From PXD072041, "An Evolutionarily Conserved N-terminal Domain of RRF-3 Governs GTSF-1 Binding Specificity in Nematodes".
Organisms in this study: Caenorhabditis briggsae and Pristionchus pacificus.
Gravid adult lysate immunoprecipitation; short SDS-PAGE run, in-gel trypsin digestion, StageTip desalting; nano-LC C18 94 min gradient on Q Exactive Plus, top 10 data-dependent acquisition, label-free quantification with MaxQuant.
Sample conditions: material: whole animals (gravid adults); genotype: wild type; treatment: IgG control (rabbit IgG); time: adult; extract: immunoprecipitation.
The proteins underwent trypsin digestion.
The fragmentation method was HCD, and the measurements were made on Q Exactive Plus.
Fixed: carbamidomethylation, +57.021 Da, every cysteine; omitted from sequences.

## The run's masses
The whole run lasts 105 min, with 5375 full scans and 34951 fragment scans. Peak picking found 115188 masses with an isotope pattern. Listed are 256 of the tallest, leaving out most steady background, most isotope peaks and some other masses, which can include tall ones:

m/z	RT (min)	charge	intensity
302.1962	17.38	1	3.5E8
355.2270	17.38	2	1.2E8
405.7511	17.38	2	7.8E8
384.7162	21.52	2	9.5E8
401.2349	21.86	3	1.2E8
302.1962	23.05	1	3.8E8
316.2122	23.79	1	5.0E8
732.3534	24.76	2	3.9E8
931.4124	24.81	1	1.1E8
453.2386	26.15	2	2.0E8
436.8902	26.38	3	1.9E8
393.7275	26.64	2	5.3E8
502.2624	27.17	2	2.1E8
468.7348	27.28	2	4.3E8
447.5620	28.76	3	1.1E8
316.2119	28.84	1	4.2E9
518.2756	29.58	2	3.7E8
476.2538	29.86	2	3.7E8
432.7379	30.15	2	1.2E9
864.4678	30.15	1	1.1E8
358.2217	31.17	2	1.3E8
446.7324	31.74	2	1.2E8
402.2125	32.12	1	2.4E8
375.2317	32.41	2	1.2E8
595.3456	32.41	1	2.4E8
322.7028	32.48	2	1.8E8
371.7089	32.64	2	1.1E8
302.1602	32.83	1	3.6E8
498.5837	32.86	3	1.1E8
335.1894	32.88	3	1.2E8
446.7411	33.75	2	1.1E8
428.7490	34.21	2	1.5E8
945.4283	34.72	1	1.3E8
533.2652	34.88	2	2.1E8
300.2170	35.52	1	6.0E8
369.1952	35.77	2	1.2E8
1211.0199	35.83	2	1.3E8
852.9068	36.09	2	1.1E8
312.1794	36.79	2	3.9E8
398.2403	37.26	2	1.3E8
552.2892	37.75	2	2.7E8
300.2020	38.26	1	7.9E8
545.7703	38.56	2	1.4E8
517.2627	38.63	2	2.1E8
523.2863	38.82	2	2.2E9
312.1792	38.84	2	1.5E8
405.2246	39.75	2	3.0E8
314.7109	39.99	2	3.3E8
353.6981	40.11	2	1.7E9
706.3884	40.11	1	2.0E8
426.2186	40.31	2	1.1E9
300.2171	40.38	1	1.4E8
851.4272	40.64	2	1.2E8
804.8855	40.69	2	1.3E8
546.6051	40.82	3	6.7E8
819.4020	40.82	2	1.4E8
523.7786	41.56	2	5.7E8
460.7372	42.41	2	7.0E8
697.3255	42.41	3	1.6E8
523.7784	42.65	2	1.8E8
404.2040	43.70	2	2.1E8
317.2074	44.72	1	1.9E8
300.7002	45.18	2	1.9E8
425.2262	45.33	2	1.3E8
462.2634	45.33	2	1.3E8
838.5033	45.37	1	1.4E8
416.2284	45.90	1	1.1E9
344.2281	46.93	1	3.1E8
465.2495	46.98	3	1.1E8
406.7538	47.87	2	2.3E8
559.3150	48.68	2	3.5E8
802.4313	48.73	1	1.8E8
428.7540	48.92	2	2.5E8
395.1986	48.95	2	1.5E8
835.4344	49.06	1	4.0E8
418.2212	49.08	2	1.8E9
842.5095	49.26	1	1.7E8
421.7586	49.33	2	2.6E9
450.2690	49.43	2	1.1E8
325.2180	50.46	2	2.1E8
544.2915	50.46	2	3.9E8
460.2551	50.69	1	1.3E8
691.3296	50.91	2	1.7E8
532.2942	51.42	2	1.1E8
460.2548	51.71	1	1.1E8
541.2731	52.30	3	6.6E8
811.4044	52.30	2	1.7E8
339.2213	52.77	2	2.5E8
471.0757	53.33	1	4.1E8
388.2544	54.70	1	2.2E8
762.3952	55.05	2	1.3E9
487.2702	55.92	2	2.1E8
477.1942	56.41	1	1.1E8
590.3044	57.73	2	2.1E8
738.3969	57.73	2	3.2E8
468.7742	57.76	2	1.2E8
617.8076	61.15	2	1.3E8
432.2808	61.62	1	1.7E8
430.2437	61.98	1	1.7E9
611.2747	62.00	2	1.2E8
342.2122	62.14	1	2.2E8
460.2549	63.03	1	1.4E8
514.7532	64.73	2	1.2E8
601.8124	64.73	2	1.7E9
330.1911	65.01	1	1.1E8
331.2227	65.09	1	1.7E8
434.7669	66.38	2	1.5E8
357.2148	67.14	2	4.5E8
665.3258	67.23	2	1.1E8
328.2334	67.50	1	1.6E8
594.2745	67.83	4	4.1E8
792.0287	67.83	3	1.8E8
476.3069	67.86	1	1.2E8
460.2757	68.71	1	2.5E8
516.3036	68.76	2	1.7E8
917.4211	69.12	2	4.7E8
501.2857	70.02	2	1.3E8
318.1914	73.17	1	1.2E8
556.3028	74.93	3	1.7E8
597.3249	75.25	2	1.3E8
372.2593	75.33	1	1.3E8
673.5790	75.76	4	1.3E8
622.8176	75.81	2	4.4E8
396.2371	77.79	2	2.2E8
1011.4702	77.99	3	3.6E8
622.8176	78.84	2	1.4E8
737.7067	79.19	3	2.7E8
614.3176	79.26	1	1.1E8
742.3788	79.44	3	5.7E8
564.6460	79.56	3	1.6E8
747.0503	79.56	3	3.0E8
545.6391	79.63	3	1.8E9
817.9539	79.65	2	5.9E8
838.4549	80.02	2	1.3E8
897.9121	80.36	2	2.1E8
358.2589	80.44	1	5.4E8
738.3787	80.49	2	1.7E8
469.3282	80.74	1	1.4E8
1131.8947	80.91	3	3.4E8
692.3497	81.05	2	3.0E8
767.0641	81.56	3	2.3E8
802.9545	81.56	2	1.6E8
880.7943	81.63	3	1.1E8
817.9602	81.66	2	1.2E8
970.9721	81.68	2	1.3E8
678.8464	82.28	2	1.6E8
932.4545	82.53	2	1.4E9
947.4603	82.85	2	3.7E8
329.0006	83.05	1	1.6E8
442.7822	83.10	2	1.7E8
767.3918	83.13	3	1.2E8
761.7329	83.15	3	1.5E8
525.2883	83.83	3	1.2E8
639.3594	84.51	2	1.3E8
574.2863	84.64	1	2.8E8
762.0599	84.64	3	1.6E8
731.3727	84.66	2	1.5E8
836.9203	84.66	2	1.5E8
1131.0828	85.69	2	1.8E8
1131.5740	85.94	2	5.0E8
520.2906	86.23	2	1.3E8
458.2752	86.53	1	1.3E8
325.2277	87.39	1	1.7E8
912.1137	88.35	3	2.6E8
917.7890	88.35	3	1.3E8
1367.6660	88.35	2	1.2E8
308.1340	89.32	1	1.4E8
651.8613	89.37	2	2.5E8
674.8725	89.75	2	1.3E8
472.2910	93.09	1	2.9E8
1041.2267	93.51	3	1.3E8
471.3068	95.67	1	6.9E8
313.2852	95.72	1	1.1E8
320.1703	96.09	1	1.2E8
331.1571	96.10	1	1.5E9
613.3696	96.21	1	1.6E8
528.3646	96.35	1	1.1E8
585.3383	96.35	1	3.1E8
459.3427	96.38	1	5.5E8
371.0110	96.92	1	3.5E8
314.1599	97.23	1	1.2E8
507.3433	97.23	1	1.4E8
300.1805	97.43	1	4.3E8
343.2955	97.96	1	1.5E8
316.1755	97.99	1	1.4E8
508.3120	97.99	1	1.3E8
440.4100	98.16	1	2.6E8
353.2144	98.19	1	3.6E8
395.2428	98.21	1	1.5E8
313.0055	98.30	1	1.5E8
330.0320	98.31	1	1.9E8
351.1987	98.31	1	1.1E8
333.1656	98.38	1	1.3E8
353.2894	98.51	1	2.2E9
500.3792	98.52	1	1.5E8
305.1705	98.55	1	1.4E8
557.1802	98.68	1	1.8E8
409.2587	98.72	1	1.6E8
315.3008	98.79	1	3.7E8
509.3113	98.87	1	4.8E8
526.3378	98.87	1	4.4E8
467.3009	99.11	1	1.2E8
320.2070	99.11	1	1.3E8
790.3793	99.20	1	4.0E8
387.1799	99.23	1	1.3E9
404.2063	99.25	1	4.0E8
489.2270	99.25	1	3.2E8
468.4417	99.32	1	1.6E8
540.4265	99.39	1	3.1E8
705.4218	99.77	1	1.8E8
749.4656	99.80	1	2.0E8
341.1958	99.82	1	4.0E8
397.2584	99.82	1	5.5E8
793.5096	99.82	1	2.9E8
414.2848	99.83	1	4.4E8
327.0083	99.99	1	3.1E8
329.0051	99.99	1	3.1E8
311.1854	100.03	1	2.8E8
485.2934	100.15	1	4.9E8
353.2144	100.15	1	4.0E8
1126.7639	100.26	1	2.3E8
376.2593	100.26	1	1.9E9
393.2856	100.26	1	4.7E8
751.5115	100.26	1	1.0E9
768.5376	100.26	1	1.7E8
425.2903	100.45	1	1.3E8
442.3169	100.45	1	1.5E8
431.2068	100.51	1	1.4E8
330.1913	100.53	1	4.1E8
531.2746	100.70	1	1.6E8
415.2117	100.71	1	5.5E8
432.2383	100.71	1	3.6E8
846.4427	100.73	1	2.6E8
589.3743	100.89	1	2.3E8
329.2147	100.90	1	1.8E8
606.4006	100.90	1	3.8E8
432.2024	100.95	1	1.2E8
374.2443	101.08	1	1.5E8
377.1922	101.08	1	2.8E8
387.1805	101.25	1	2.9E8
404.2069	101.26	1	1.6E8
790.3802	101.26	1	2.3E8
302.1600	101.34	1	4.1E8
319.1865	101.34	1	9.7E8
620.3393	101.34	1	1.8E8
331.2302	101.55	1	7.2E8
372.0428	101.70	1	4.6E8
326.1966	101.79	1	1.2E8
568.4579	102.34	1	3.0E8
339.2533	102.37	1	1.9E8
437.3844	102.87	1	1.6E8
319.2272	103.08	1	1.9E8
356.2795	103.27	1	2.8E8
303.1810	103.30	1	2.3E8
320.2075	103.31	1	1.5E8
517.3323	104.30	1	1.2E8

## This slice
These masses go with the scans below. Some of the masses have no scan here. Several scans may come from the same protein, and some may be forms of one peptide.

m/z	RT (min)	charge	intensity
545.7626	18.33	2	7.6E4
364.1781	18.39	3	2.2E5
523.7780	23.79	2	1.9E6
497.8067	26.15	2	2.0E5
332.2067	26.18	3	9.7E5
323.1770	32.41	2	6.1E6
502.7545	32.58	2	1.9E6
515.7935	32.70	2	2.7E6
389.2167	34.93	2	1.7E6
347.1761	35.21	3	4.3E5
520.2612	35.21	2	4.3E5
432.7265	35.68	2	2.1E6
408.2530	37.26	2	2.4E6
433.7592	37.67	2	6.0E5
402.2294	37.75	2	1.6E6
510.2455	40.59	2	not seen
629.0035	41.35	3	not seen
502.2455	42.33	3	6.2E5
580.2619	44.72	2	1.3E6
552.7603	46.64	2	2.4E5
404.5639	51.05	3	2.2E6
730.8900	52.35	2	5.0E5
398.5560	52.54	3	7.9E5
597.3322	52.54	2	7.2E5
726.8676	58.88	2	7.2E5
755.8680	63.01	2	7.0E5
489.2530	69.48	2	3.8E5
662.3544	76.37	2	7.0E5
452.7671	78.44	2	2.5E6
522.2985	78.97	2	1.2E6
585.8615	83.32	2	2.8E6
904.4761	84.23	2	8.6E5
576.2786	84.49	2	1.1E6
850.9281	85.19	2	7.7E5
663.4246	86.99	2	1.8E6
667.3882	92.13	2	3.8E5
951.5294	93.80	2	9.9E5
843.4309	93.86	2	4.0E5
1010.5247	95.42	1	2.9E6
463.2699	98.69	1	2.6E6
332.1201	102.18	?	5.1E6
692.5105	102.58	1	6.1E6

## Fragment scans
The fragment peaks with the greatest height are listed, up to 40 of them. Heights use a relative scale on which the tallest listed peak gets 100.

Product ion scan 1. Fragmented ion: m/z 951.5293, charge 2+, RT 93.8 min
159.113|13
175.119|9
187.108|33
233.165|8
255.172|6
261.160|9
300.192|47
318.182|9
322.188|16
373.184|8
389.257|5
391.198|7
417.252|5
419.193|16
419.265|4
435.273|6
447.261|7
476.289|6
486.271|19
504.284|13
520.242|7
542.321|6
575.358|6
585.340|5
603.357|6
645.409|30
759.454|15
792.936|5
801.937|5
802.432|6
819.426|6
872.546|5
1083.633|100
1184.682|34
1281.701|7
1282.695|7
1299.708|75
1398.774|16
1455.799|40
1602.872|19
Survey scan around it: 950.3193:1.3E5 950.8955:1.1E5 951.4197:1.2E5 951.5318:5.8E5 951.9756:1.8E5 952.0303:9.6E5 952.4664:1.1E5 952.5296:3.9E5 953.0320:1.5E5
Ranking:
- SVIFGVDTPNLNPLLFR, high, 99%
Explained peaks:
ion	m/z
a2	159.113
y1	175.119
b2	187.108
int(IF-CO)	233.165
int(IF)	261.160
b3	300.192
int(IFG)	318.182
y2	322.188
int(VIFG)	417.252
int(FGVD)	419.193
a4	419.265
y3	435.273
b4	447.261
a5	476.289
b5-H2O	486.271
b5	504.284
y9^2+	542.321
a6	575.358
b6-H2O	585.340
b6	603.357
y5	645.409
y6	759.454
y14-H2O^2+	792.936
y14^2+	801.937
y14^2+ 13C	802.432
b8	819.426
y7	872.546
y9	1083.633
y10	1184.682
y11-H2O	1281.701
y11-H2O 13C	1282.695
y11	1299.708
y12	1398.774
y13	1455.799
y14	1602.872

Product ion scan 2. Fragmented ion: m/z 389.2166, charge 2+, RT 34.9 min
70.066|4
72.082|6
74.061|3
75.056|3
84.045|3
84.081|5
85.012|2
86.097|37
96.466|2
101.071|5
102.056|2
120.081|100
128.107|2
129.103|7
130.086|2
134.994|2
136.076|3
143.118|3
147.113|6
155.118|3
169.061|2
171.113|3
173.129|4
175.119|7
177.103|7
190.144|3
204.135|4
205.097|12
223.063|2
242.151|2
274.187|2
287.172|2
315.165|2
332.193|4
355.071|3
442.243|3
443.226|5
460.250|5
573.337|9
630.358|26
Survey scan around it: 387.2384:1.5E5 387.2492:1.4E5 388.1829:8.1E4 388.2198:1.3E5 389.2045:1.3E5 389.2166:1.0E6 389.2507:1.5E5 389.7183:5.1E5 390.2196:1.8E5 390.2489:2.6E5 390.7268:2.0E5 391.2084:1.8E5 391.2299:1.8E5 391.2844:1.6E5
Ranking:
- FGLQQGK, high, 99%
Explained peaks:
ion	m/z
imm. Q-NH3	84.045
imm. K-NH3	84.081
imm. L/I	86.097
imm. Q	101.071
imm. F	120.081
y1-H2O	129.103
y1-NH3	130.086
int(GL-CO)	143.118
y1	147.113
int(GL)	171.113
a2	177.103
y2	204.135
b2	205.097
int(LQ)	242.151
y5^2+	287.172
y3-NH3	315.165
y3	332.193
y4-H2O	442.243
y4-NH3	443.226
y4	460.250
y5	573.337
y6	630.358

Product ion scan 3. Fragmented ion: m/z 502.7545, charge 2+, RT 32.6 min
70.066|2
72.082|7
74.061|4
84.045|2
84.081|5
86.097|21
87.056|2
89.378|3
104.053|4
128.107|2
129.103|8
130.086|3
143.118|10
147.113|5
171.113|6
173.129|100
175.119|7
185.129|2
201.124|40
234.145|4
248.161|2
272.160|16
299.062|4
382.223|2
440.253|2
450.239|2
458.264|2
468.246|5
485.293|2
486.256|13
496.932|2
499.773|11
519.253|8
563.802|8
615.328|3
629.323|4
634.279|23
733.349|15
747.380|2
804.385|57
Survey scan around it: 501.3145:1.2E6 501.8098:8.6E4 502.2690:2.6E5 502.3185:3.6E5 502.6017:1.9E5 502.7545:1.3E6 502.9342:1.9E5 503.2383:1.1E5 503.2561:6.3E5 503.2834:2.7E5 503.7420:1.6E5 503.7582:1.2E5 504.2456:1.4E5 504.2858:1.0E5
Ranking:
- SIAVDTNER, high, 99%
Explained peaks:
ion	m/z
imm. V	72.082
imm. T	74.061
imm. E-H2O	84.045
imm. L/I	86.097
imm. N	87.056
int(AV-CO)	143.118
int(AV)	171.113
a2	173.129
y1	175.119
int(IA)	185.129
b2	201.124
b3	272.160
a5	458.264
b5-H2O	468.246
b5	486.256
y4	519.253
y5	634.279
y6	733.349
y7	804.385

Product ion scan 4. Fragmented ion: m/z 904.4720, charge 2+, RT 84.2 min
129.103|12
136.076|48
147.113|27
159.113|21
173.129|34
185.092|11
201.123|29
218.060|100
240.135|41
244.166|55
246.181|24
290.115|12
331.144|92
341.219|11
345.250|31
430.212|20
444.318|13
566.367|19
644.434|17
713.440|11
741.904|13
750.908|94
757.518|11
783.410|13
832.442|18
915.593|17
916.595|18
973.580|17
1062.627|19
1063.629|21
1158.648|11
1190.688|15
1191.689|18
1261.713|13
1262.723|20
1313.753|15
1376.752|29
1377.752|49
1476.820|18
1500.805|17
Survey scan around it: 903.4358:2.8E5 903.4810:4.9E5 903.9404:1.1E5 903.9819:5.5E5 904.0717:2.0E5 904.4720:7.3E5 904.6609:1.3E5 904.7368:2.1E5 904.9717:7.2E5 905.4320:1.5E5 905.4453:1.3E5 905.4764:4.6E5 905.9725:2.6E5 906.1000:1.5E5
Ranking:
- GSYPSGTNAAVFLEAVPK, fairly high, 90%
Explained peaks:
ion	m/z
y1-H2O	129.103
imm. Y	136.076
y1	147.113
y2	244.166
b3-H2O	290.115
y15-H2O^2+	741.904
y15^2+	750.908
y16^2+	832.442
y9	973.580
y11	1158.648
y15	1500.805

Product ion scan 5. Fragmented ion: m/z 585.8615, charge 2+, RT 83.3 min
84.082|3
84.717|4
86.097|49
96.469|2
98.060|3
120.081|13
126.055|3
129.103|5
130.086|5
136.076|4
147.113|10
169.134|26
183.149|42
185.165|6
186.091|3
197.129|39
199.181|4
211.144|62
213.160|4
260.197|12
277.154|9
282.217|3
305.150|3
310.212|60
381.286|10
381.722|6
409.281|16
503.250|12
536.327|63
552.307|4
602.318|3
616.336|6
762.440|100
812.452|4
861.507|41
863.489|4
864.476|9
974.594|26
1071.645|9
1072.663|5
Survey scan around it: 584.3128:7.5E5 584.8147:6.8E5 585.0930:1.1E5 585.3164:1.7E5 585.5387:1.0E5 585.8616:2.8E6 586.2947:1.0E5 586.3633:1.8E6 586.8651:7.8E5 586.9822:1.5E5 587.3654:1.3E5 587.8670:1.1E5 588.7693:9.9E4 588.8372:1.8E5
Ranking:
- VPIVPLYEIK, high, 99%
Explained peaks:
ion	m/z
imm. K-NH3	84.082
imm. L/I	86.097
y1-H2O	129.103
y1-NH3	130.086
imm. Y	136.076
y1	147.113
a2	169.134
int(PI-CO)	183.149
int(IV-CO)	185.165
b2	197.129
int(PI)	211.144
int(IV)	213.160
y2	260.197
int(LY)	277.154
a3	282.217
b3	310.212
a4	381.286
y6^2+	381.722
b4	409.281
int(PLYE)	503.250
y9^2+	536.327
y4	552.307
int(PLYEI)	616.336
y6	762.440
y7	861.507
y8	974.594
y9	1071.645

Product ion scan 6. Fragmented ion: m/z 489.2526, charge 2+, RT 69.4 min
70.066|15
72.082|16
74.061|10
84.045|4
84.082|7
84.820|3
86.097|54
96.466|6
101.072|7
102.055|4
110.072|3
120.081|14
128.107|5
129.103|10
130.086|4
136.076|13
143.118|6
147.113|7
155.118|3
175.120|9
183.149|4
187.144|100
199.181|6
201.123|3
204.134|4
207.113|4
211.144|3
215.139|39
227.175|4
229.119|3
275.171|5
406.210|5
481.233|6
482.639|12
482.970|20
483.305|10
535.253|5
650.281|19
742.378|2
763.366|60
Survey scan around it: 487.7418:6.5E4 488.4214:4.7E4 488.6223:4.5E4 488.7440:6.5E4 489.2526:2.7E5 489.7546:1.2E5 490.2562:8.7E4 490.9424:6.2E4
Ranking:
- TLLDEMAGK, high, 99%
Explained peaks:
ion	m/z
a1	74.061
imm. E-H2O	84.045
imm. K-NH3	84.082
imm. L/I	86.097
imm. E	102.055
y1-H2O	129.103
y1-NH3	130.086
y1	147.113
a2	187.144
int(LL-CO)	199.181
int(LD-CO)	201.123
y2	204.134
b2	215.139
int(LL)	227.175
int(LD)	229.119
y3	275.171
y4	406.210
y5	535.253
y6	650.281
y7	763.366

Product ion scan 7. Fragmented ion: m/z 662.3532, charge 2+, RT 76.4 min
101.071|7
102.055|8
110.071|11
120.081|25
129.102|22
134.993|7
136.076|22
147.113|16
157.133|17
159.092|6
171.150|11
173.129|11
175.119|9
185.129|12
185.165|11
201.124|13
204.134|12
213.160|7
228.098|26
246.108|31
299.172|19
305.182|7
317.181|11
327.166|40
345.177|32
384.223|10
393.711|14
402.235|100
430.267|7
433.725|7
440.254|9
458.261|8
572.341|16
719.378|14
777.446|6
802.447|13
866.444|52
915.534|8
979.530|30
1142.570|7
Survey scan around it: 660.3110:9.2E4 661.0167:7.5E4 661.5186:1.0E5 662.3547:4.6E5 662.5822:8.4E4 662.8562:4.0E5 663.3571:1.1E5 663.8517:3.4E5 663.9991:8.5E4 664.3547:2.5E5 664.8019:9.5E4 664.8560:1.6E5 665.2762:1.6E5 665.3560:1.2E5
Ranking:
- SGTVIFM(ox)GIPTGK, high, 99%
Explained peaks:
ion	m/z
imm. F	120.081
y1-H2O	129.102
y1	147.113
int(TV-CO)	173.129
int(VI-CO)	185.165
int(TV)	201.124
y2	204.134
int(VI)	213.160
b3-H2O	228.098
b3	246.108
y3	305.182
a4	317.181
b4-H2O	327.166
b4	345.177
y4-H2O	384.223
y4	402.235
a5	430.267
y8^2+	433.725
b5-H2O	440.254
b5	458.261
y6	572.341
y7	719.378
y8-CH4SO	802.447
y8	866.444
y9-CH4SO	915.534
y9	979.530

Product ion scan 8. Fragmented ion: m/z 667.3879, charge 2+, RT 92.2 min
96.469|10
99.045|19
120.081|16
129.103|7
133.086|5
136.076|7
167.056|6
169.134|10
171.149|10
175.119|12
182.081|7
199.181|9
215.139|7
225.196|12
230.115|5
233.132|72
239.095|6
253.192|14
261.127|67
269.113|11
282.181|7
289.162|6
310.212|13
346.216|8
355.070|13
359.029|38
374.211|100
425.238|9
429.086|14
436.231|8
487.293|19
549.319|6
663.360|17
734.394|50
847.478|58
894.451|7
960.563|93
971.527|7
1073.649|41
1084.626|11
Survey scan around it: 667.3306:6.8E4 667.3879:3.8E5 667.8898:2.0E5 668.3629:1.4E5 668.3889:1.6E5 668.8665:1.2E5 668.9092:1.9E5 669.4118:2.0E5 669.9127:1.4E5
Ranking:
- M(ox)LILLANLFNR, high, 99%
Explained peaks:
ion	m/z
imm. F	120.081
y1	175.119
a2	233.132
b2	261.127
y2	289.162
b3-CH4SO	310.212
a3	346.216
b3	374.211
y3	436.231
b4	487.293
y4	549.319
y5	663.360
y6	734.394
y7	847.478
y8	960.563
y9	1073.649

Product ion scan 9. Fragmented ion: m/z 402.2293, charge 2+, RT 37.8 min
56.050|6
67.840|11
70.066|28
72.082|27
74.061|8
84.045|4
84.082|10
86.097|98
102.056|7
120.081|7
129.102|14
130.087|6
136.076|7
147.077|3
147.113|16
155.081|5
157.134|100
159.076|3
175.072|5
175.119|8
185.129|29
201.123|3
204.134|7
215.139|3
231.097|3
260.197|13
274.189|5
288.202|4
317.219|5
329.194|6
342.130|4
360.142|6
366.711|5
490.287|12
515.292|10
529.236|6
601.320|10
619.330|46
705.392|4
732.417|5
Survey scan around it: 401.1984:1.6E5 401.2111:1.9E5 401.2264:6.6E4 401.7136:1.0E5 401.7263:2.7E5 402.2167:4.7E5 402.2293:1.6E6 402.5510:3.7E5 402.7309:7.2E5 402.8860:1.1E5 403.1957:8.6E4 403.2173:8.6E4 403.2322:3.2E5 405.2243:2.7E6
Ranking:
- ALETELK, high, 98%
Explained peaks:
ion	m/z
imm. T	74.061
imm. E-H2O	84.045
imm. K-NH3	84.082
imm. L/I	86.097
imm. E	102.056
y1-H2O	129.102
y1-NH3	130.087
y1	147.113
a2	157.134
b2	185.129
int(ET)	231.097
y2	260.197
int(ETE-H2O)	342.130
int(ETE)	360.142
y6^2+	366.711
y4	490.287
y5-H2O	601.320
y5	619.330
y6	732.417

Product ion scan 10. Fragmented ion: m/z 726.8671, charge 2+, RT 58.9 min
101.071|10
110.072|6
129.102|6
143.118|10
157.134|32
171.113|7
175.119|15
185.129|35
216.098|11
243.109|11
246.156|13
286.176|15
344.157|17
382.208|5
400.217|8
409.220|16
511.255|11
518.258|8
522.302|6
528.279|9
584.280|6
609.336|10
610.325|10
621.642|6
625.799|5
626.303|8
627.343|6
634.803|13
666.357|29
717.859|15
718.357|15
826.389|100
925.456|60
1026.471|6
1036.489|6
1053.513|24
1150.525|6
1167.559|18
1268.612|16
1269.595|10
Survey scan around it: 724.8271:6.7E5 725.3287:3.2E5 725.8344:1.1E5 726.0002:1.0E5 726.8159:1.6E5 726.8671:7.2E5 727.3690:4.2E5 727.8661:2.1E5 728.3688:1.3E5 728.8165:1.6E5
Ranking:
- ALTNQVCGSIYAR, high, 99%
Explained peaks:
ion	m/z
imm. Q	101.071
a2	157.134
y1	175.119
b2	185.129
int(TN)	216.098
int(NQ)	243.109
y2	246.156
b3	286.176
int(TNQ)	344.157
b4-H2O	382.208
b4	400.217
y3	409.220
b5-NH3	511.255
y9-H2O^2+	518.258
y4	522.302
b5	528.279
y10^2+	584.280
y5	609.336
b6-NH3	610.325
y11-H2O^2+	625.799
b6	627.343
y11^2+	634.803
y6	666.357
parent-H2O^2+	717.859
parent-NH3^2+	718.357
y7	826.389
y8	925.456
y9-NH3	1036.489
y9	1053.513
y10-NH3	1150.525
y10	1167.559
y11	1268.612

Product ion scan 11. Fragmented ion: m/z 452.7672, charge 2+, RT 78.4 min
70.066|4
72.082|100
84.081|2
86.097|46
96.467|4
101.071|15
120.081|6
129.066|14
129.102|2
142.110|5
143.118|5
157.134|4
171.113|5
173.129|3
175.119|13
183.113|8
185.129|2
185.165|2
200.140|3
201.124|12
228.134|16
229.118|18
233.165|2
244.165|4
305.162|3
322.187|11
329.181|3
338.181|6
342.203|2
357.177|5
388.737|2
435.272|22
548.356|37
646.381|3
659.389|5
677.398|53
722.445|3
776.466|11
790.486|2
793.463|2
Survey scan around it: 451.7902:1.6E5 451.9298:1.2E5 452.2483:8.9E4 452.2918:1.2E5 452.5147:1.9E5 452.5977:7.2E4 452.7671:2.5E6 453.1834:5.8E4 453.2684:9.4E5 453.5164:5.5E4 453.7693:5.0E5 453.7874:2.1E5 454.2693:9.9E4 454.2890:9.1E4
Ranking:
- GAVEILFR, high, 99%
Explained peaks:
ion	m/z
imm. V	72.082
imm. L/I	86.097
a2	101.071
imm. F	120.081
b2	129.066
int(AV-CO)	143.118
int(AV)	171.113
y1	175.119
a3	200.140
int(VE-CO)	201.124
b3	228.134
int(VE)	229.118
y2-NH3	305.162
y2	322.187
a4	329.181
int(VEI)	342.203
b4	357.177
y6^2+	388.737
y3	435.272
y4	548.356
y5-H2O	659.389
y5	677.398
y6	776.466

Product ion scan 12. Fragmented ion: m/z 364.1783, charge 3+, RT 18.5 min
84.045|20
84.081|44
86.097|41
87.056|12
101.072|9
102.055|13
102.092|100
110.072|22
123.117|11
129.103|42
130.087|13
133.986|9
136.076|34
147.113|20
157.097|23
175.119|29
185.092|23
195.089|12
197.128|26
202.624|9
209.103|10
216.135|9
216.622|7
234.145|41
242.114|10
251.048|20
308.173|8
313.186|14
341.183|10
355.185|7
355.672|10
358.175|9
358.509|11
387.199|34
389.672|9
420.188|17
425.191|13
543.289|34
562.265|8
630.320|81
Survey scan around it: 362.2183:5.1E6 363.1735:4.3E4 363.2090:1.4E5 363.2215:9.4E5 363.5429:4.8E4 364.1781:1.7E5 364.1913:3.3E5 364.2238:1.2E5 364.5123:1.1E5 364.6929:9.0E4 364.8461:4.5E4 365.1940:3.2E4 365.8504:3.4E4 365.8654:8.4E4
Ranking:
- QLAHEYDSK, high, 98%
Explained peaks:
ion	m/z
imm. E-H2O	84.045
imm. K-NH3	84.081
imm. L/I	86.097
a1	101.072
imm. E	102.055
imm. H	110.072
y1-H2O	129.103
y1-NH3	130.087
imm. Y	136.076
y1	147.113
y2-H2O	216.135
b4-H2O^2+	216.622
y2	234.145
b3	313.186
parent-H2O^3+	358.175
parent-H2O^3+ 13C	358.509
y6^2+	389.672
b7-H2O^2+	420.188
y7^2+	425.191
b5-NH3	562.265

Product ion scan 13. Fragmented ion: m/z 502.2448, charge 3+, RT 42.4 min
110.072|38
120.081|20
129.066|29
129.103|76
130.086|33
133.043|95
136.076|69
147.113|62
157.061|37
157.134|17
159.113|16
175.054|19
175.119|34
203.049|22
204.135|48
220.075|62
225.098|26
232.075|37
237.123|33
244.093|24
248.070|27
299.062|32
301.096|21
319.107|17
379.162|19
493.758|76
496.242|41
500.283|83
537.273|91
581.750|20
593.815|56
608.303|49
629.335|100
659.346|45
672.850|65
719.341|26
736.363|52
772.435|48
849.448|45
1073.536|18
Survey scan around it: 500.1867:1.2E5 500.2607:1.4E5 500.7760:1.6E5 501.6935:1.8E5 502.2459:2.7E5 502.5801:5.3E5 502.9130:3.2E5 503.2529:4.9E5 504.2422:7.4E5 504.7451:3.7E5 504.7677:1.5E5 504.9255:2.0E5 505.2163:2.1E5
Ranking:
- CSAISHIQSGPYGK, high, 99%
Explained peaks:
ion	m/z
imm. H	110.072
y1-H2O	129.103
y1-NH3	130.086
a1	133.043
imm. Y	136.076
y1	147.113
y2	204.135
a2	220.075
int(SH)	225.098
b2	248.070
b3-H2O	301.096
b3	319.107
y9^2+	493.758
parent-H2O^3+	496.242
y10^2+	537.273
y11^2+	593.815
y6	608.303
y12^2+	629.335
y13^2+	672.850
y7-NH3	719.341
y7	736.363
y8	849.448
y10	1073.536

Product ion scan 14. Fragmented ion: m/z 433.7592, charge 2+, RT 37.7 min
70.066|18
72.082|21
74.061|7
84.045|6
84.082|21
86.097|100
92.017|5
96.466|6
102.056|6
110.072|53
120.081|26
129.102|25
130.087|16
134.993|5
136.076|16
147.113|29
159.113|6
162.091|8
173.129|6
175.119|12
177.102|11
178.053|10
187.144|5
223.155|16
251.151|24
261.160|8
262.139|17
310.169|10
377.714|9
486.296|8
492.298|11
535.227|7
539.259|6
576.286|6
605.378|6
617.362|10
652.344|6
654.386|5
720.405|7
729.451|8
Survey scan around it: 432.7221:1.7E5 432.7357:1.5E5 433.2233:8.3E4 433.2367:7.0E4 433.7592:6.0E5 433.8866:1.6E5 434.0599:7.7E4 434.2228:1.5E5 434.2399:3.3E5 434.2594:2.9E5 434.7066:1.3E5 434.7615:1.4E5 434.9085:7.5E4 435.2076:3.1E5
Ranking:
- HLQLIDK, high, 98%
Explained peaks:
ion	m/z
imm. Q-NH3	84.045
imm. K-NH3	84.082
imm. L/I	86.097
imm. H	110.072
y1-H2O	129.102
y1-NH3	130.087
y1	147.113
a2	223.155
b2	251.151
y2	262.139
b4	492.298
b5	605.378
b6	720.405
y6	729.451

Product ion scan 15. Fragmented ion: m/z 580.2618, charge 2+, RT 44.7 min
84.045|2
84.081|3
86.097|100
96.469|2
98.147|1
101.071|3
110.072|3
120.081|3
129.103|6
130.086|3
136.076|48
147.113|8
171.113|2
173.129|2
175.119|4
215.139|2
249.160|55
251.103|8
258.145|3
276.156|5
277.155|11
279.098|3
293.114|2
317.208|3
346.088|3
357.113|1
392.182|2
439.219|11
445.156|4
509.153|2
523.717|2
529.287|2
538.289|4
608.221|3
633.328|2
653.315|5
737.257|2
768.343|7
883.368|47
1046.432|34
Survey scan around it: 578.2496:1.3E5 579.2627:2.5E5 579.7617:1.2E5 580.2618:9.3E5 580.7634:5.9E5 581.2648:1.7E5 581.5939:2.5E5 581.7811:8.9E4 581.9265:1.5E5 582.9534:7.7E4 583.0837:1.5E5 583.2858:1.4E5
Ranking:
- IYDDDVYEK, high, 99%
Explained peaks:
ion	m/z
imm. E-H2O	84.045
imm. K-NH3	84.081
imm. L/I	86.097
y1-H2O	129.103
y1-NH3	130.086
imm. Y	136.076
y1	147.113
a2	249.160
int(YD-CO)	251.103
y2-H2O	258.145
y2	276.156
b2	277.155
int(YD)	279.098
int(YE)	293.114
int(DDD)	346.088
b3	392.182
y3	439.219
int(DDDV)	445.156
int(YDDD)	509.153
y8^2+	523.717
y4	538.289
y5	653.315
y6	768.343
y7	883.368
y8	1046.432

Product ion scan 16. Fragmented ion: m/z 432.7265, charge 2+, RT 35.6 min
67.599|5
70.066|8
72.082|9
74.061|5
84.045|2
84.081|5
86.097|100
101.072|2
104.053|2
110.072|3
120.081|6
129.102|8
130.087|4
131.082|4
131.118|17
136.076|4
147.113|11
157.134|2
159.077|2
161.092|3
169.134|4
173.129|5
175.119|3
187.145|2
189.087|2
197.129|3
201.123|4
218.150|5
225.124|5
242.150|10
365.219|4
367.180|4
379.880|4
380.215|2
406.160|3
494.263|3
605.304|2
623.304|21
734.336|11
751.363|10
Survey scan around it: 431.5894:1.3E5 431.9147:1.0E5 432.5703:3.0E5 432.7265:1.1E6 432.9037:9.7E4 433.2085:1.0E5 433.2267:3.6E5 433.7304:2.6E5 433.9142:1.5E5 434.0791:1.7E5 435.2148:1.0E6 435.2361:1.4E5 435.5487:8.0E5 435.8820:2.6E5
Ranking:
- LQEEFAK, high, 98%
Explained peaks:
ion	m/z
imm. E-H2O	84.045
imm. K-NH3	84.081
imm. L/I	86.097
imm. Q	101.072
imm. F	120.081
y1-H2O	129.102
y1-NH3	130.087
y1	147.113
y2-NH3	201.123
y2	218.150
b2-NH3	225.124
b2	242.150
y3	365.219
y6-H2O^2+	367.180
int(EEF)	406.160
y4	494.263
y5	623.304
y6-NH3	734.336
y6	751.363

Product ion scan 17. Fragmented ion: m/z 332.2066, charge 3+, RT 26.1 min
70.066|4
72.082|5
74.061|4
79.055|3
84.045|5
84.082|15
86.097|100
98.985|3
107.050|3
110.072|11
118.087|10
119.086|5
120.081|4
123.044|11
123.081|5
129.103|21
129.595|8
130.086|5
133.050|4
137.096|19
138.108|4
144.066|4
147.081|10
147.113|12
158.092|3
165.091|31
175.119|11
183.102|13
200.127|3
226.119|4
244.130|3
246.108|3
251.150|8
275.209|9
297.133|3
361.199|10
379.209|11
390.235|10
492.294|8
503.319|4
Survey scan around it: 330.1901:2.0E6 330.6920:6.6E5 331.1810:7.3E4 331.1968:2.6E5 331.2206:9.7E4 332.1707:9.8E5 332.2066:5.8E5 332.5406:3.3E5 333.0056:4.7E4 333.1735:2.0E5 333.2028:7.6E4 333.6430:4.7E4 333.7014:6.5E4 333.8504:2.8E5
Against scan 14, the neutral mass is about 128.09 Da heavier. Shared peaks include that scan's b2, b4 and y1. Moved by the same mass: that scan's y2 to 390.235 (y3 here).
Ranking:
- HLQLIDKK, high, 99%
Explained peaks:
ion	m/z
y1^2+	74.061
imm. Q-NH3	84.045
imm. K-NH3	84.082
imm. L/I	86.097
imm. H	110.072
y1-H2O	129.103
y2-NH3^2+	129.595
y1-NH3	130.086
y2^2+	138.108
y1	147.113
int(DK)	244.130
b2	251.150
y2	275.209
b3-H2O	361.199
b3	379.209
y3	390.235
b4	492.294
y4	503.319

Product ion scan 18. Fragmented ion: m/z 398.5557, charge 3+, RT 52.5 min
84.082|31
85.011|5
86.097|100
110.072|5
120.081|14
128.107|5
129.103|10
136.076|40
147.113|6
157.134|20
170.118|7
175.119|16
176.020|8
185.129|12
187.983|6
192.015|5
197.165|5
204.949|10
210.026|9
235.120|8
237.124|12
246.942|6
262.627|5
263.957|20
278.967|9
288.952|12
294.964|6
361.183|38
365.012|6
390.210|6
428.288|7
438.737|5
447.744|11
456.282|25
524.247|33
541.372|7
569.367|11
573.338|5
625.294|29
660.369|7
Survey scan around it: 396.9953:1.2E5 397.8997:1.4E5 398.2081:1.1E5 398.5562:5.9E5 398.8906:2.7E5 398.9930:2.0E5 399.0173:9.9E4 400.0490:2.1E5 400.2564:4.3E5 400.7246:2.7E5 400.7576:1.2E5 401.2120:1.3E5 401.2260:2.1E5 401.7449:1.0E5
Ranking:
- KVDLITYGER, high, 99%
Explained peaks:
ion	m/z
imm. K-NH3	84.082
imm. L/I	86.097
imm. Y	136.076
y1	175.119
y4^2+	262.627
y3	361.183
a4	428.288
b4	456.282
y4	524.247
a5	541.372
b5	569.367
y5	625.294

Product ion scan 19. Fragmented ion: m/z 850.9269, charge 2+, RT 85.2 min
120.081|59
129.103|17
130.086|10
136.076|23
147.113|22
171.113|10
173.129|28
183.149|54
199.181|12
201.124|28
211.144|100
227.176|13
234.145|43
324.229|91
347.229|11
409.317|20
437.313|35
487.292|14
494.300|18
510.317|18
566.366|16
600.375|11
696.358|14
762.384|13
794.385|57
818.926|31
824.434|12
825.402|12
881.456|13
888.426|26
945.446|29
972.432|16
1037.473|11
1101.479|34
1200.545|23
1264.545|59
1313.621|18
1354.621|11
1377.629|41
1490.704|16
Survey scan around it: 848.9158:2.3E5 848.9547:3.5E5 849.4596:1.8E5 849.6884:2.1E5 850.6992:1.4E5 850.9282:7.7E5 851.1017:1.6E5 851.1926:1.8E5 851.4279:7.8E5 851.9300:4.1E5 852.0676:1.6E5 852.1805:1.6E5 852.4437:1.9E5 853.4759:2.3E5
Ranking:
- LPILYEM(ox)ESDFLSK, high, 99%
Explained peaks:
ion	m/z
imm. F	120.081
y1-H2O	129.103
y1-NH3	130.086
imm. Y	136.076
y1	147.113
int(LS-CO)	173.129
a2	183.149
int(IL-CO)	199.181
int(LS)	201.124
b2	211.144
int(IL)	227.176
y2	234.145
b3	324.229
y3	347.229
a4	409.317
b4	437.313
int(PILY)	487.292
y4	494.300
b5	600.375
y6	696.358
y13-CH4SO^2+	762.384
y13^2+	794.385
parent-CH4SO^2+	818.926
y7	825.402
y8	972.432
y9-CH4SO	1037.473
y9	1101.479
y10-CH4SO	1200.545
y10	1264.545
y11-CH4SO	1313.621
b11	1354.621
y11	1377.629
y12	1490.704

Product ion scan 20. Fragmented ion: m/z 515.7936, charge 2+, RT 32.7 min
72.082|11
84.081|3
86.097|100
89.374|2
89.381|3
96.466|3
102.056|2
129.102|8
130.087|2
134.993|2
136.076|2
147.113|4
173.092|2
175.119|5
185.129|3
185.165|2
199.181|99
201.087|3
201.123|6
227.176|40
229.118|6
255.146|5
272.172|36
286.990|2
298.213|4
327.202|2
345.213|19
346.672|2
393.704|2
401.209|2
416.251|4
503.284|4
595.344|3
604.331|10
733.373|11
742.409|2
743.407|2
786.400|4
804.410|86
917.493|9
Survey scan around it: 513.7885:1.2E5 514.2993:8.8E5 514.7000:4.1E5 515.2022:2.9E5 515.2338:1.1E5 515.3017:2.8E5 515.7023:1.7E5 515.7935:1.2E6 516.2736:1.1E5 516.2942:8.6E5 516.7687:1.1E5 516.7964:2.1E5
Ranking:
- IIAETSAPTK, high, 99%
Explained peaks:
ion	m/z
imm. K-NH3	84.081
imm. L/I	86.097
imm. E	102.056
y1-H2O	129.102
y1-NH3	130.087
y1	147.113
int(AE-CO)	173.092
int(IA)	185.129
a2	199.181
int(AE)	201.087
b2	227.176
b3	298.213
y3-H2O	327.202
y3	345.213
y8-H2O^2+	393.704
y4	416.251
y5	503.284
y6	604.331
y7	733.373
y8-H2O	786.400
y8	804.410
y9	917.493

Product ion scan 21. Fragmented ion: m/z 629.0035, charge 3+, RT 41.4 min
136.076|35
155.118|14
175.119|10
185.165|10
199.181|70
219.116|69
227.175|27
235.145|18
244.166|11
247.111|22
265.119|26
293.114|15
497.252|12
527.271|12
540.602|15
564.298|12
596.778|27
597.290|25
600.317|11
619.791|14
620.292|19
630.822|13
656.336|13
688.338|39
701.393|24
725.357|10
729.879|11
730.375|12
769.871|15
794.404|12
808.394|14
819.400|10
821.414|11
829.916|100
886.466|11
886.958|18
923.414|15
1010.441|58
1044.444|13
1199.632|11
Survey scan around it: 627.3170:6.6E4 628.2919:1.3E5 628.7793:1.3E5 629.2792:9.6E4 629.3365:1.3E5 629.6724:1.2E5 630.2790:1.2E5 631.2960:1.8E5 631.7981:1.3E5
Ranking:
- IIAETSAPTKN(deam)GETPVQK, medium, 75%
- something unlisted, very low, 25%
Explained peaks:
ion	m/z
a2	199.181
b2	227.175
b11^2+	564.298
y11^2+	600.317
y6	701.393
y14^2+	729.879
y14^2+ 13C	730.375
y15^2+	794.404
y16-NH3^2+	821.414
y16^2+	829.916
y17^2+	886.466
y11	1199.632

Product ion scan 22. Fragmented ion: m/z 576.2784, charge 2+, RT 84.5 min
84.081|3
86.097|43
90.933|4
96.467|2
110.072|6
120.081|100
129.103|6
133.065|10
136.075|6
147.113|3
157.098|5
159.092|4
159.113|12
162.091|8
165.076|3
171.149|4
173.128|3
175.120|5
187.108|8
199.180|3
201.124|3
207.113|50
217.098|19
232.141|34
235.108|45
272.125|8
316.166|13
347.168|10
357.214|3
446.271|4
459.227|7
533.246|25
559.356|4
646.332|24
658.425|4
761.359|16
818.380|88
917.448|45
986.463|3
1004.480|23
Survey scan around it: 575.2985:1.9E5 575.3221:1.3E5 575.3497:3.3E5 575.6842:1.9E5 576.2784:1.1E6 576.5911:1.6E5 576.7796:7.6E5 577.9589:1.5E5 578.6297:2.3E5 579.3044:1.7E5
Ranking:
- FSVGDLWDGR, high, 99%
Explained peaks:
ion	m/z
imm. L/I	86.097
imm. F	120.081
int(VG-CO)	129.103
int(VG)	157.098
imm. W	159.092
int(SV-CO)	159.113
y1	175.120
int(SV)	187.108
a2	207.113
b2-H2O	217.098
y2	232.141
b2	235.108
int(VGD)	272.125
b3-H2O	316.166
y3	347.168
y8^2+	459.227
y4	533.246
y5	646.332
y6	761.359
y7	818.380
y8	917.448
y9-H2O	986.463
y9	1004.480

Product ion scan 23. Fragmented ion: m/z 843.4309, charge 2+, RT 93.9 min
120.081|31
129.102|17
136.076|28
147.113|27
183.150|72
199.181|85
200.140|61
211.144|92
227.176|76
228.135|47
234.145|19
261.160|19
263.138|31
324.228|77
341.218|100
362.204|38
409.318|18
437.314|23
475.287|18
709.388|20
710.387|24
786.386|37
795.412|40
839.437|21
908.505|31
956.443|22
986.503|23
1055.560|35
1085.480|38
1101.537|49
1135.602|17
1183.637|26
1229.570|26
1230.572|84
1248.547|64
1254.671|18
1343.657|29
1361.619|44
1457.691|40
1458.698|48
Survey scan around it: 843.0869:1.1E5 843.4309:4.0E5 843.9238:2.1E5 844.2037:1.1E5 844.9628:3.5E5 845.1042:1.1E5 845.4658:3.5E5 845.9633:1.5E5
Ranking:
- LPILYEMESDFLSK isolated at M+1, high, 99%
Explained peaks:
ion	m/z
imm. F	120.081
y1-H2O	129.102
imm. Y	136.076
y1	147.113
a2	183.150
b2	211.144
y2	234.145
b3	324.228
a4	409.318
b4	437.314
y13^2+	786.386
y8	956.443
y9	1085.480
y10	1248.547
y11	1361.619
y12-NH3	1457.691
y12-NH3 13C	1458.698

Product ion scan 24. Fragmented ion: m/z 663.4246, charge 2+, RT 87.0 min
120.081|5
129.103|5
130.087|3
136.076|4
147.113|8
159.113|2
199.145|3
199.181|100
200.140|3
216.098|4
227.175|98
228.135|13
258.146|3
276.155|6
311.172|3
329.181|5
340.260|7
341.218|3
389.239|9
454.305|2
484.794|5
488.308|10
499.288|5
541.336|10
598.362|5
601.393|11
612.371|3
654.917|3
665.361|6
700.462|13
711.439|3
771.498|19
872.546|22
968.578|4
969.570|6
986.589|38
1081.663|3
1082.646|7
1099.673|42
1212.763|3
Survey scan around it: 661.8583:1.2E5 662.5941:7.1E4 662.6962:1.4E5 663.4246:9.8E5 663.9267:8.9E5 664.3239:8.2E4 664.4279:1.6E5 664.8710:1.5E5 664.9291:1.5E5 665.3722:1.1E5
Ranking:
- LLLNTAVIVLEK, high, 99%
Explained peaks:
ion	m/z
y1-H2O	129.103
y1-NH3	130.087
y1	147.113
a2	199.181
int(LN-CO)	200.140
int(NT)	216.098
b2	227.175
int(LN)	228.135
y2-H2O	258.146
y2	276.155
int(LNT-H2O)	311.172
int(LNT)	329.181
b3	340.260
int(LLN)	341.218
y3	389.239
b4	454.305
y9-H2O^2+	484.794
y4	488.308
y10-H2O^2+	541.336
y5	601.393
parent-NH3^2+	654.917
y6	700.462
y7	771.498
y8	872.546
y9-H2O	968.578
y9-NH3	969.570
y9	986.589
y10-H2O	1081.663
y10-NH3	1082.646
y10	1099.673
y11	1212.763

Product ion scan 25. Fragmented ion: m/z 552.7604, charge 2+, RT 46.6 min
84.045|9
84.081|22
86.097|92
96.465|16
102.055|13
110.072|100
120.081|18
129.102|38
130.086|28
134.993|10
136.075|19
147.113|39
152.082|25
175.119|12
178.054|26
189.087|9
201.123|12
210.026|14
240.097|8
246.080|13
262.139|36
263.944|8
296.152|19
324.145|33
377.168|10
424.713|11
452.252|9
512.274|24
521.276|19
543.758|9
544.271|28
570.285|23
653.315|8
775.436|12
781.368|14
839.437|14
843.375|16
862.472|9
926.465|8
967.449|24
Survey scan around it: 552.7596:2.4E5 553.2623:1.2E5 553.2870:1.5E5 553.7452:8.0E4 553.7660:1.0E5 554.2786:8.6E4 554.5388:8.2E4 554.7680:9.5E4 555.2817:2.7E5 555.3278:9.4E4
Ranking:
- HWQYLDDK, high, 99%
Explained peaks:
ion	m/z
imm. Q-NH3	84.045
imm. K-NH3	84.081
imm. L/I	86.097
imm. H	110.072
y1-H2O	129.102
y1-NH3	130.086
imm. Y	136.075
y1	147.113
y2	262.139
a2	296.152
b2	324.145
y3	377.168
parent-H2O^2+	543.758
y5	653.315
y6	781.368
b6	843.375
y7	967.449

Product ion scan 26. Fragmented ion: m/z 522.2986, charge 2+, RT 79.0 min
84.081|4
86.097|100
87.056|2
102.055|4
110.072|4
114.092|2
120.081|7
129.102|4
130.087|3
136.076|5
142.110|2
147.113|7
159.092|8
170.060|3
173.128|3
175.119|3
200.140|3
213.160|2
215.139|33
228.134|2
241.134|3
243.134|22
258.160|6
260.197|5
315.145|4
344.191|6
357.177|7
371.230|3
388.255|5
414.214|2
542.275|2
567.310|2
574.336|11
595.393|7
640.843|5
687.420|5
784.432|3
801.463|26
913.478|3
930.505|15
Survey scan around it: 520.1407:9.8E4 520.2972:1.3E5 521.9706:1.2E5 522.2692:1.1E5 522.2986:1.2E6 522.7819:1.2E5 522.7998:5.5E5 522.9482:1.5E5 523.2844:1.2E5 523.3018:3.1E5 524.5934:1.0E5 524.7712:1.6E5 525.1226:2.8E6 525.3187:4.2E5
Ranking:
- IENLWQLK, high, 99%
Explained peaks:
ion	m/z
imm. K-NH3	84.081
imm. L/I	86.097
imm. N	87.056
imm. E	102.055
y1-H2O	129.102
y1-NH3	130.087
y1	147.113
imm. W	159.092
int(NL-CO)	200.140
a2	215.139
int(NL)	228.134
b2	243.134
y2	260.197
int(WQ)	315.145
b3	357.177
y3-NH3	371.230
y3	388.255
int(NLW)	414.214
int(NLWQ)	542.275
y4	574.336
y5	687.420
y6-NH3	784.432
y6	801.463
y7-NH3	913.478
y7	930.505

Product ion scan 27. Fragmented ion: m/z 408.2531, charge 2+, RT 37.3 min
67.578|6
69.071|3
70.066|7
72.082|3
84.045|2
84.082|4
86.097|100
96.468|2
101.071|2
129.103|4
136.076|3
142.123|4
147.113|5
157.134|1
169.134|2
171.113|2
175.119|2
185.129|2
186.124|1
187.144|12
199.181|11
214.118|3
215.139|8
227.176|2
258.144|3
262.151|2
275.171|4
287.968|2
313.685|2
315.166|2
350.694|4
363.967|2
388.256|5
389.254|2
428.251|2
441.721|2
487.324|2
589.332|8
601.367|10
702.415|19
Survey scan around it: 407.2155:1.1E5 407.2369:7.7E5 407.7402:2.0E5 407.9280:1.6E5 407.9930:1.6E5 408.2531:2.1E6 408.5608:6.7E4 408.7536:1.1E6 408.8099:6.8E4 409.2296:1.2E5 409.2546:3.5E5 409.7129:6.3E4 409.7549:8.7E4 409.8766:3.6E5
Ranking:
- ITNVLQK, high, 99%
Explained peaks:
ion	m/z
imm. V	72.082
imm. Q-NH3	84.045
imm. K-NH3	84.082
imm. L/I	86.097
imm. Q	101.071
y1-H2O	129.103
y1	147.113
int(NV-CO)	186.124
a2	187.144
int(NV)	214.118
b2	215.139
y2-NH3	258.144
y2	275.171
int(TNV)	315.166
y3	388.256
b4	428.251
y4	487.324
y5	601.367
y6	702.415

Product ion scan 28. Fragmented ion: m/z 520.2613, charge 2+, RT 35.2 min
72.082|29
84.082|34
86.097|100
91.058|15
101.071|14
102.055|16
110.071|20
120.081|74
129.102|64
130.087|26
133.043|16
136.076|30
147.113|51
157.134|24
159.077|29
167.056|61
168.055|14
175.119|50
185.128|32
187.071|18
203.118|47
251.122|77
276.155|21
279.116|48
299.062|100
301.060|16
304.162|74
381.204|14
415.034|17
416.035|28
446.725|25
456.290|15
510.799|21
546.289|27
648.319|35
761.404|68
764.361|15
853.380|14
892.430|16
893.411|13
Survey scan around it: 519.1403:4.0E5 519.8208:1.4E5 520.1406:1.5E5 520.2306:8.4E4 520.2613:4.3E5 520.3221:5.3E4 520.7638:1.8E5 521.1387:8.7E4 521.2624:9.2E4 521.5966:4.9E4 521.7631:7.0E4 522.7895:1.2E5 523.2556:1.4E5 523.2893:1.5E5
Ranking:
- FMIKDEEK, high, 99%
Explained peaks:
ion	m/z
imm. K-NH3	84.082
imm. L/I	86.097
imm. E	102.055
imm. F	120.081
y1-H2O	129.102
y1-NH3	130.087
y1	147.113
a2	251.122
y2	276.155
b2	279.116
y6^2+	381.204
y7^2+	446.725
y5	648.319
y6	761.404
b6	764.361
b7	893.411

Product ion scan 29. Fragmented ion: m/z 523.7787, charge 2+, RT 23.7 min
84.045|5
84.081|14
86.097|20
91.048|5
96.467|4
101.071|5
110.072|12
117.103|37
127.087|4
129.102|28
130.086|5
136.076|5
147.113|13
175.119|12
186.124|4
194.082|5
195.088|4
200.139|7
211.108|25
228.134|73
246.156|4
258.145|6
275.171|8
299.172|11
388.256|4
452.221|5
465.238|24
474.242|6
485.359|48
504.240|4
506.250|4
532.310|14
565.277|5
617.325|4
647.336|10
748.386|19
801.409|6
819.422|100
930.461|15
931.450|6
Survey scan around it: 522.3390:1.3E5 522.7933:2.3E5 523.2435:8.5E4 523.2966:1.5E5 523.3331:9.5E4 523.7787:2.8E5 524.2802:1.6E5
Ranking:
- VQATDGSLQK, high, 99%
Explained peaks:
ion	m/z
imm. Q-NH3	84.045
imm. K-NH3	84.081
imm. L/I	86.097
imm. Q	101.071
y1-H2O	129.102
y1-NH3	130.086
y1	147.113
a2	200.139
b2-NH3	211.108
b2	228.134
y2-NH3	258.145
y2	275.171
b3	299.172
y3	388.256
y9-H2O^2+	465.238
y9^2+	474.242
y5	532.310
y6	647.336
y7	748.386
y8-H2O	801.409
y8	819.422
y9-NH3	930.461

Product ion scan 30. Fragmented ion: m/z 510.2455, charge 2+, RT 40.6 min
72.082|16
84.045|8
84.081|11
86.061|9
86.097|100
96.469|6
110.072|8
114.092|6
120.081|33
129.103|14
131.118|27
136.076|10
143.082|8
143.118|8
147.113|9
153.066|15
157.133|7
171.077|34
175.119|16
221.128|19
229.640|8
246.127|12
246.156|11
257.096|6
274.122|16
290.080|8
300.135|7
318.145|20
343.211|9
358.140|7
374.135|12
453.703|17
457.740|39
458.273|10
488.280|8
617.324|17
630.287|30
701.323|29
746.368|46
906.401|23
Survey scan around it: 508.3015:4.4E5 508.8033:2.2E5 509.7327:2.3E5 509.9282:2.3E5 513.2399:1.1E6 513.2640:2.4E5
Ranking:
- LCEELEAR, high, 99%
Explained peaks:
ion	m/z
imm. E-H2O	84.045
imm. L/I	86.097
y1	175.119
a2	246.127
y2	246.156
b2	274.122
y7^2+	453.703
y4	488.280
y5	617.324
y6	746.368
y7	906.401

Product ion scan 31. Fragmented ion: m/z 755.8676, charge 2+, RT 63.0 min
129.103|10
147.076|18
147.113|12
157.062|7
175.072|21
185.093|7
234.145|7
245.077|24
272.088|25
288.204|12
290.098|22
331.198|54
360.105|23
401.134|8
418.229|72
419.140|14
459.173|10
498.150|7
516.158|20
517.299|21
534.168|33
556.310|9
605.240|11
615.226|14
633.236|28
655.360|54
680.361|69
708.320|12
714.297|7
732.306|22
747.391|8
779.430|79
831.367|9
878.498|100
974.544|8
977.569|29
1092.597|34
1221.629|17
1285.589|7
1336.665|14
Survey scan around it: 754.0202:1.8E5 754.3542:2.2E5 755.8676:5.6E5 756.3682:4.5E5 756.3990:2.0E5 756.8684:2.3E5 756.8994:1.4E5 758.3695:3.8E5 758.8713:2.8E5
Ranking:
- SSDEDVVVYVSPSK, high, 99%
Explained peaks:
ion	m/z
y1-H2O	129.103
a2	147.076
y1	147.113
b2-H2O	157.062
b2	175.072
int(SP)	185.093
y2	234.145
int(DE)	245.077
b3-H2O	272.088
b3	290.098
y3	331.198
int(DED)	360.105
b4-H2O	401.134
y4	418.229
b4	419.140
int(DEDV)	459.173
b5-H2O	516.158
y5	517.299
b5	534.168
a6	605.240
b6-H2O	615.226
b6	633.236
y6	680.361
b7-H2O	714.297
b7	732.306
y7	779.430
b8	831.367
y8	878.498
y9	977.569
y10	1092.597
y11	1221.629
y12	1336.665

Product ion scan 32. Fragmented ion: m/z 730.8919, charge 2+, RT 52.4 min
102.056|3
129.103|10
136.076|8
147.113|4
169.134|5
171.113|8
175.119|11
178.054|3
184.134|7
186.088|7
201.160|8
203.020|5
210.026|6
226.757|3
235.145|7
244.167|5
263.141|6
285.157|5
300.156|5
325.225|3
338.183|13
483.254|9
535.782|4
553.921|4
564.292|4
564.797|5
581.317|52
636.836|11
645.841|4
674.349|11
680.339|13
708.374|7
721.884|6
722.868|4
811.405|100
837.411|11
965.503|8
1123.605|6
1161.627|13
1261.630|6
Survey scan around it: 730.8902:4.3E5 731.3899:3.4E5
Ranking:
- LGEPVKEQLEYR, high, 99%
Explained peaks:
ion	m/z
imm. E	102.056
imm. Y	136.076
b2	171.113
y1	175.119
b3	300.156
int(PVK)	325.225
y2	338.183
y7^2+	483.254
y9^2+	581.317
y10-H2O^2+	636.836
y10^2+	645.841
y11^2+	674.349
y5	708.374
parent-H2O^2+	721.884
y6	837.411
y7	965.503
b10	1123.605
y9	1161.627

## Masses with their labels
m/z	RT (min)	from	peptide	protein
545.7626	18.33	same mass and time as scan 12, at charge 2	QLAHEYDSK	Helicase (A0A2A6BB78)
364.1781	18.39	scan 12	QLAHEYDSK	Helicase (A0A2A6BB78)
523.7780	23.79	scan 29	VQATDGSLQK	Helicase (A0A2A6BB78)
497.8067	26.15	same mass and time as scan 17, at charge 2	HLQLIDKK	Helicase (A0A2A6BB78)
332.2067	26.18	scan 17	HLQLIDKK	Helicase (A0A2A6BB78)
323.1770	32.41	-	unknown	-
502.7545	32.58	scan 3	SIAVDTNER	Helicase (A0A2A6BB78)
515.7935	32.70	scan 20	IIAETSAPTK	Helicase (A0A2A6BB78)
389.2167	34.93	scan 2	FGLQQGK	Helicase (A0A2A6BB78)
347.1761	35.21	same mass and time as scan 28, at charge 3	FMIKDEEK	Helicase (A0A2A6BB78)
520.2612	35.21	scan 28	FMIKDEEK	Helicase (A0A2A6BB78)
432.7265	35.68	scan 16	LQEEFAK	Helicase (A0A2A6BB78)
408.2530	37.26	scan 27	ITNVLQK	Helicase (A0A2A6BB78)
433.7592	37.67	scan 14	HLQLIDK	Helicase (A0A2A6BB78)
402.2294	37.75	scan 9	ALETELK	Helicase (A0A2A6BB78)
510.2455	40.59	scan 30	LCEELEAR	Helicase (A0A2A6BB78)
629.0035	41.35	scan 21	IIAETSAPTKN(deam)GETPVQK (uncertain)	Helicase (A0A2A6BB78), if the peptide is right
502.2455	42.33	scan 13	CSAISHIQSGPYGK	Helicase (A0A2A6BB78)
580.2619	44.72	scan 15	IYDDDVYEK	Helicase (A0A2A6BB78)
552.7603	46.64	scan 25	HWQYLDDK	Helicase (A0A2A6BB78)
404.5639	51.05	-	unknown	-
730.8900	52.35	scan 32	LGEPVKEQLEYR	Helicase (A0A2A6BB78)
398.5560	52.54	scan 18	KVDLITYGER	Helicase (A0A2A6BB78)
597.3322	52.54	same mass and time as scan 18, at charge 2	KVDLITYGER	Helicase (A0A2A6BB78)
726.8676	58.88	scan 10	ALTNQVCGSIYAR	Helicase (A0A2A6BB78)
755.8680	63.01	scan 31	SSDEDVVVYVSPSK	Helicase (A0A2A6BB78)
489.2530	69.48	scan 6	TLLDEMAGK	Helicase (A0A2A6BB78)
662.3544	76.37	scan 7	SGTVIFM(ox)GIPTGK	Helicase (A0A2A6BB78)
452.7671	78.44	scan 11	GAVEILFR	Helicase (A0A2A6BB78)
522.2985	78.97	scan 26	IENLWQLK	Helicase (A0A2A6BB78)
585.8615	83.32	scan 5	VPIVPLYEIK	Helicase (A0A2A6BB78)
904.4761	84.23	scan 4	GSYPSGTNAAVFLEAVPK	Helicase (A0A2A6BB78)
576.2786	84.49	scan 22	FSVGDLWDGR	Helicase (A0A2A6BB78)
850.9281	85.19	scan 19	LPILYEM(ox)ESDFLSK	Helicase (A0A2A6BB78)
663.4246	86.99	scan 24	LLLNTAVIVLEK	Helicase (A0A2A6BB78)
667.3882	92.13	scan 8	M(ox)LILLANLFNR	Helicase (A0A2A6BB78)
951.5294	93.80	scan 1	SVIFGVDTPNLNPLLFR	Helicase (A0A2A6BB78)
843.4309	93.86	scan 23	LPILYEMESDFLSK isolated at M+1	Helicase (A0A2A6BB78)
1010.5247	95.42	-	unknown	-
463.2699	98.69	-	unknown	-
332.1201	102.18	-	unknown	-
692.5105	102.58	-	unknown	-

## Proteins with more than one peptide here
- Scans 1, 2, 3, 4, 5, 6, 7, 8, 9, 10, 11, 12, 13, 14, 15, 16, 17, 18, 19, 20, 22, 23, 24, 25, 26, 27, 28, 29, 30, 31 and 32: 30 peptides of Helicase (WBGene00104976, A0A2A6BB78, Pristionchus pacificus). These scans cover residues 184-197, 257-266, 325-334, 388-399, 407-416, 436-442, 452-460, 475-488, 536-543, 643-649, 682-690, 714-721, 828-854, 970-979, 1087-1093, 1107-1125, 1171-1178, 1192-1199, 1265-1273, 1312-1319, 1342-1358, 1372-1384, 1452-1461, 1476-1483, 1530-1540, 1553-1570 and 1760-1768 of its 1779 residues. Scan 21 may belong here too.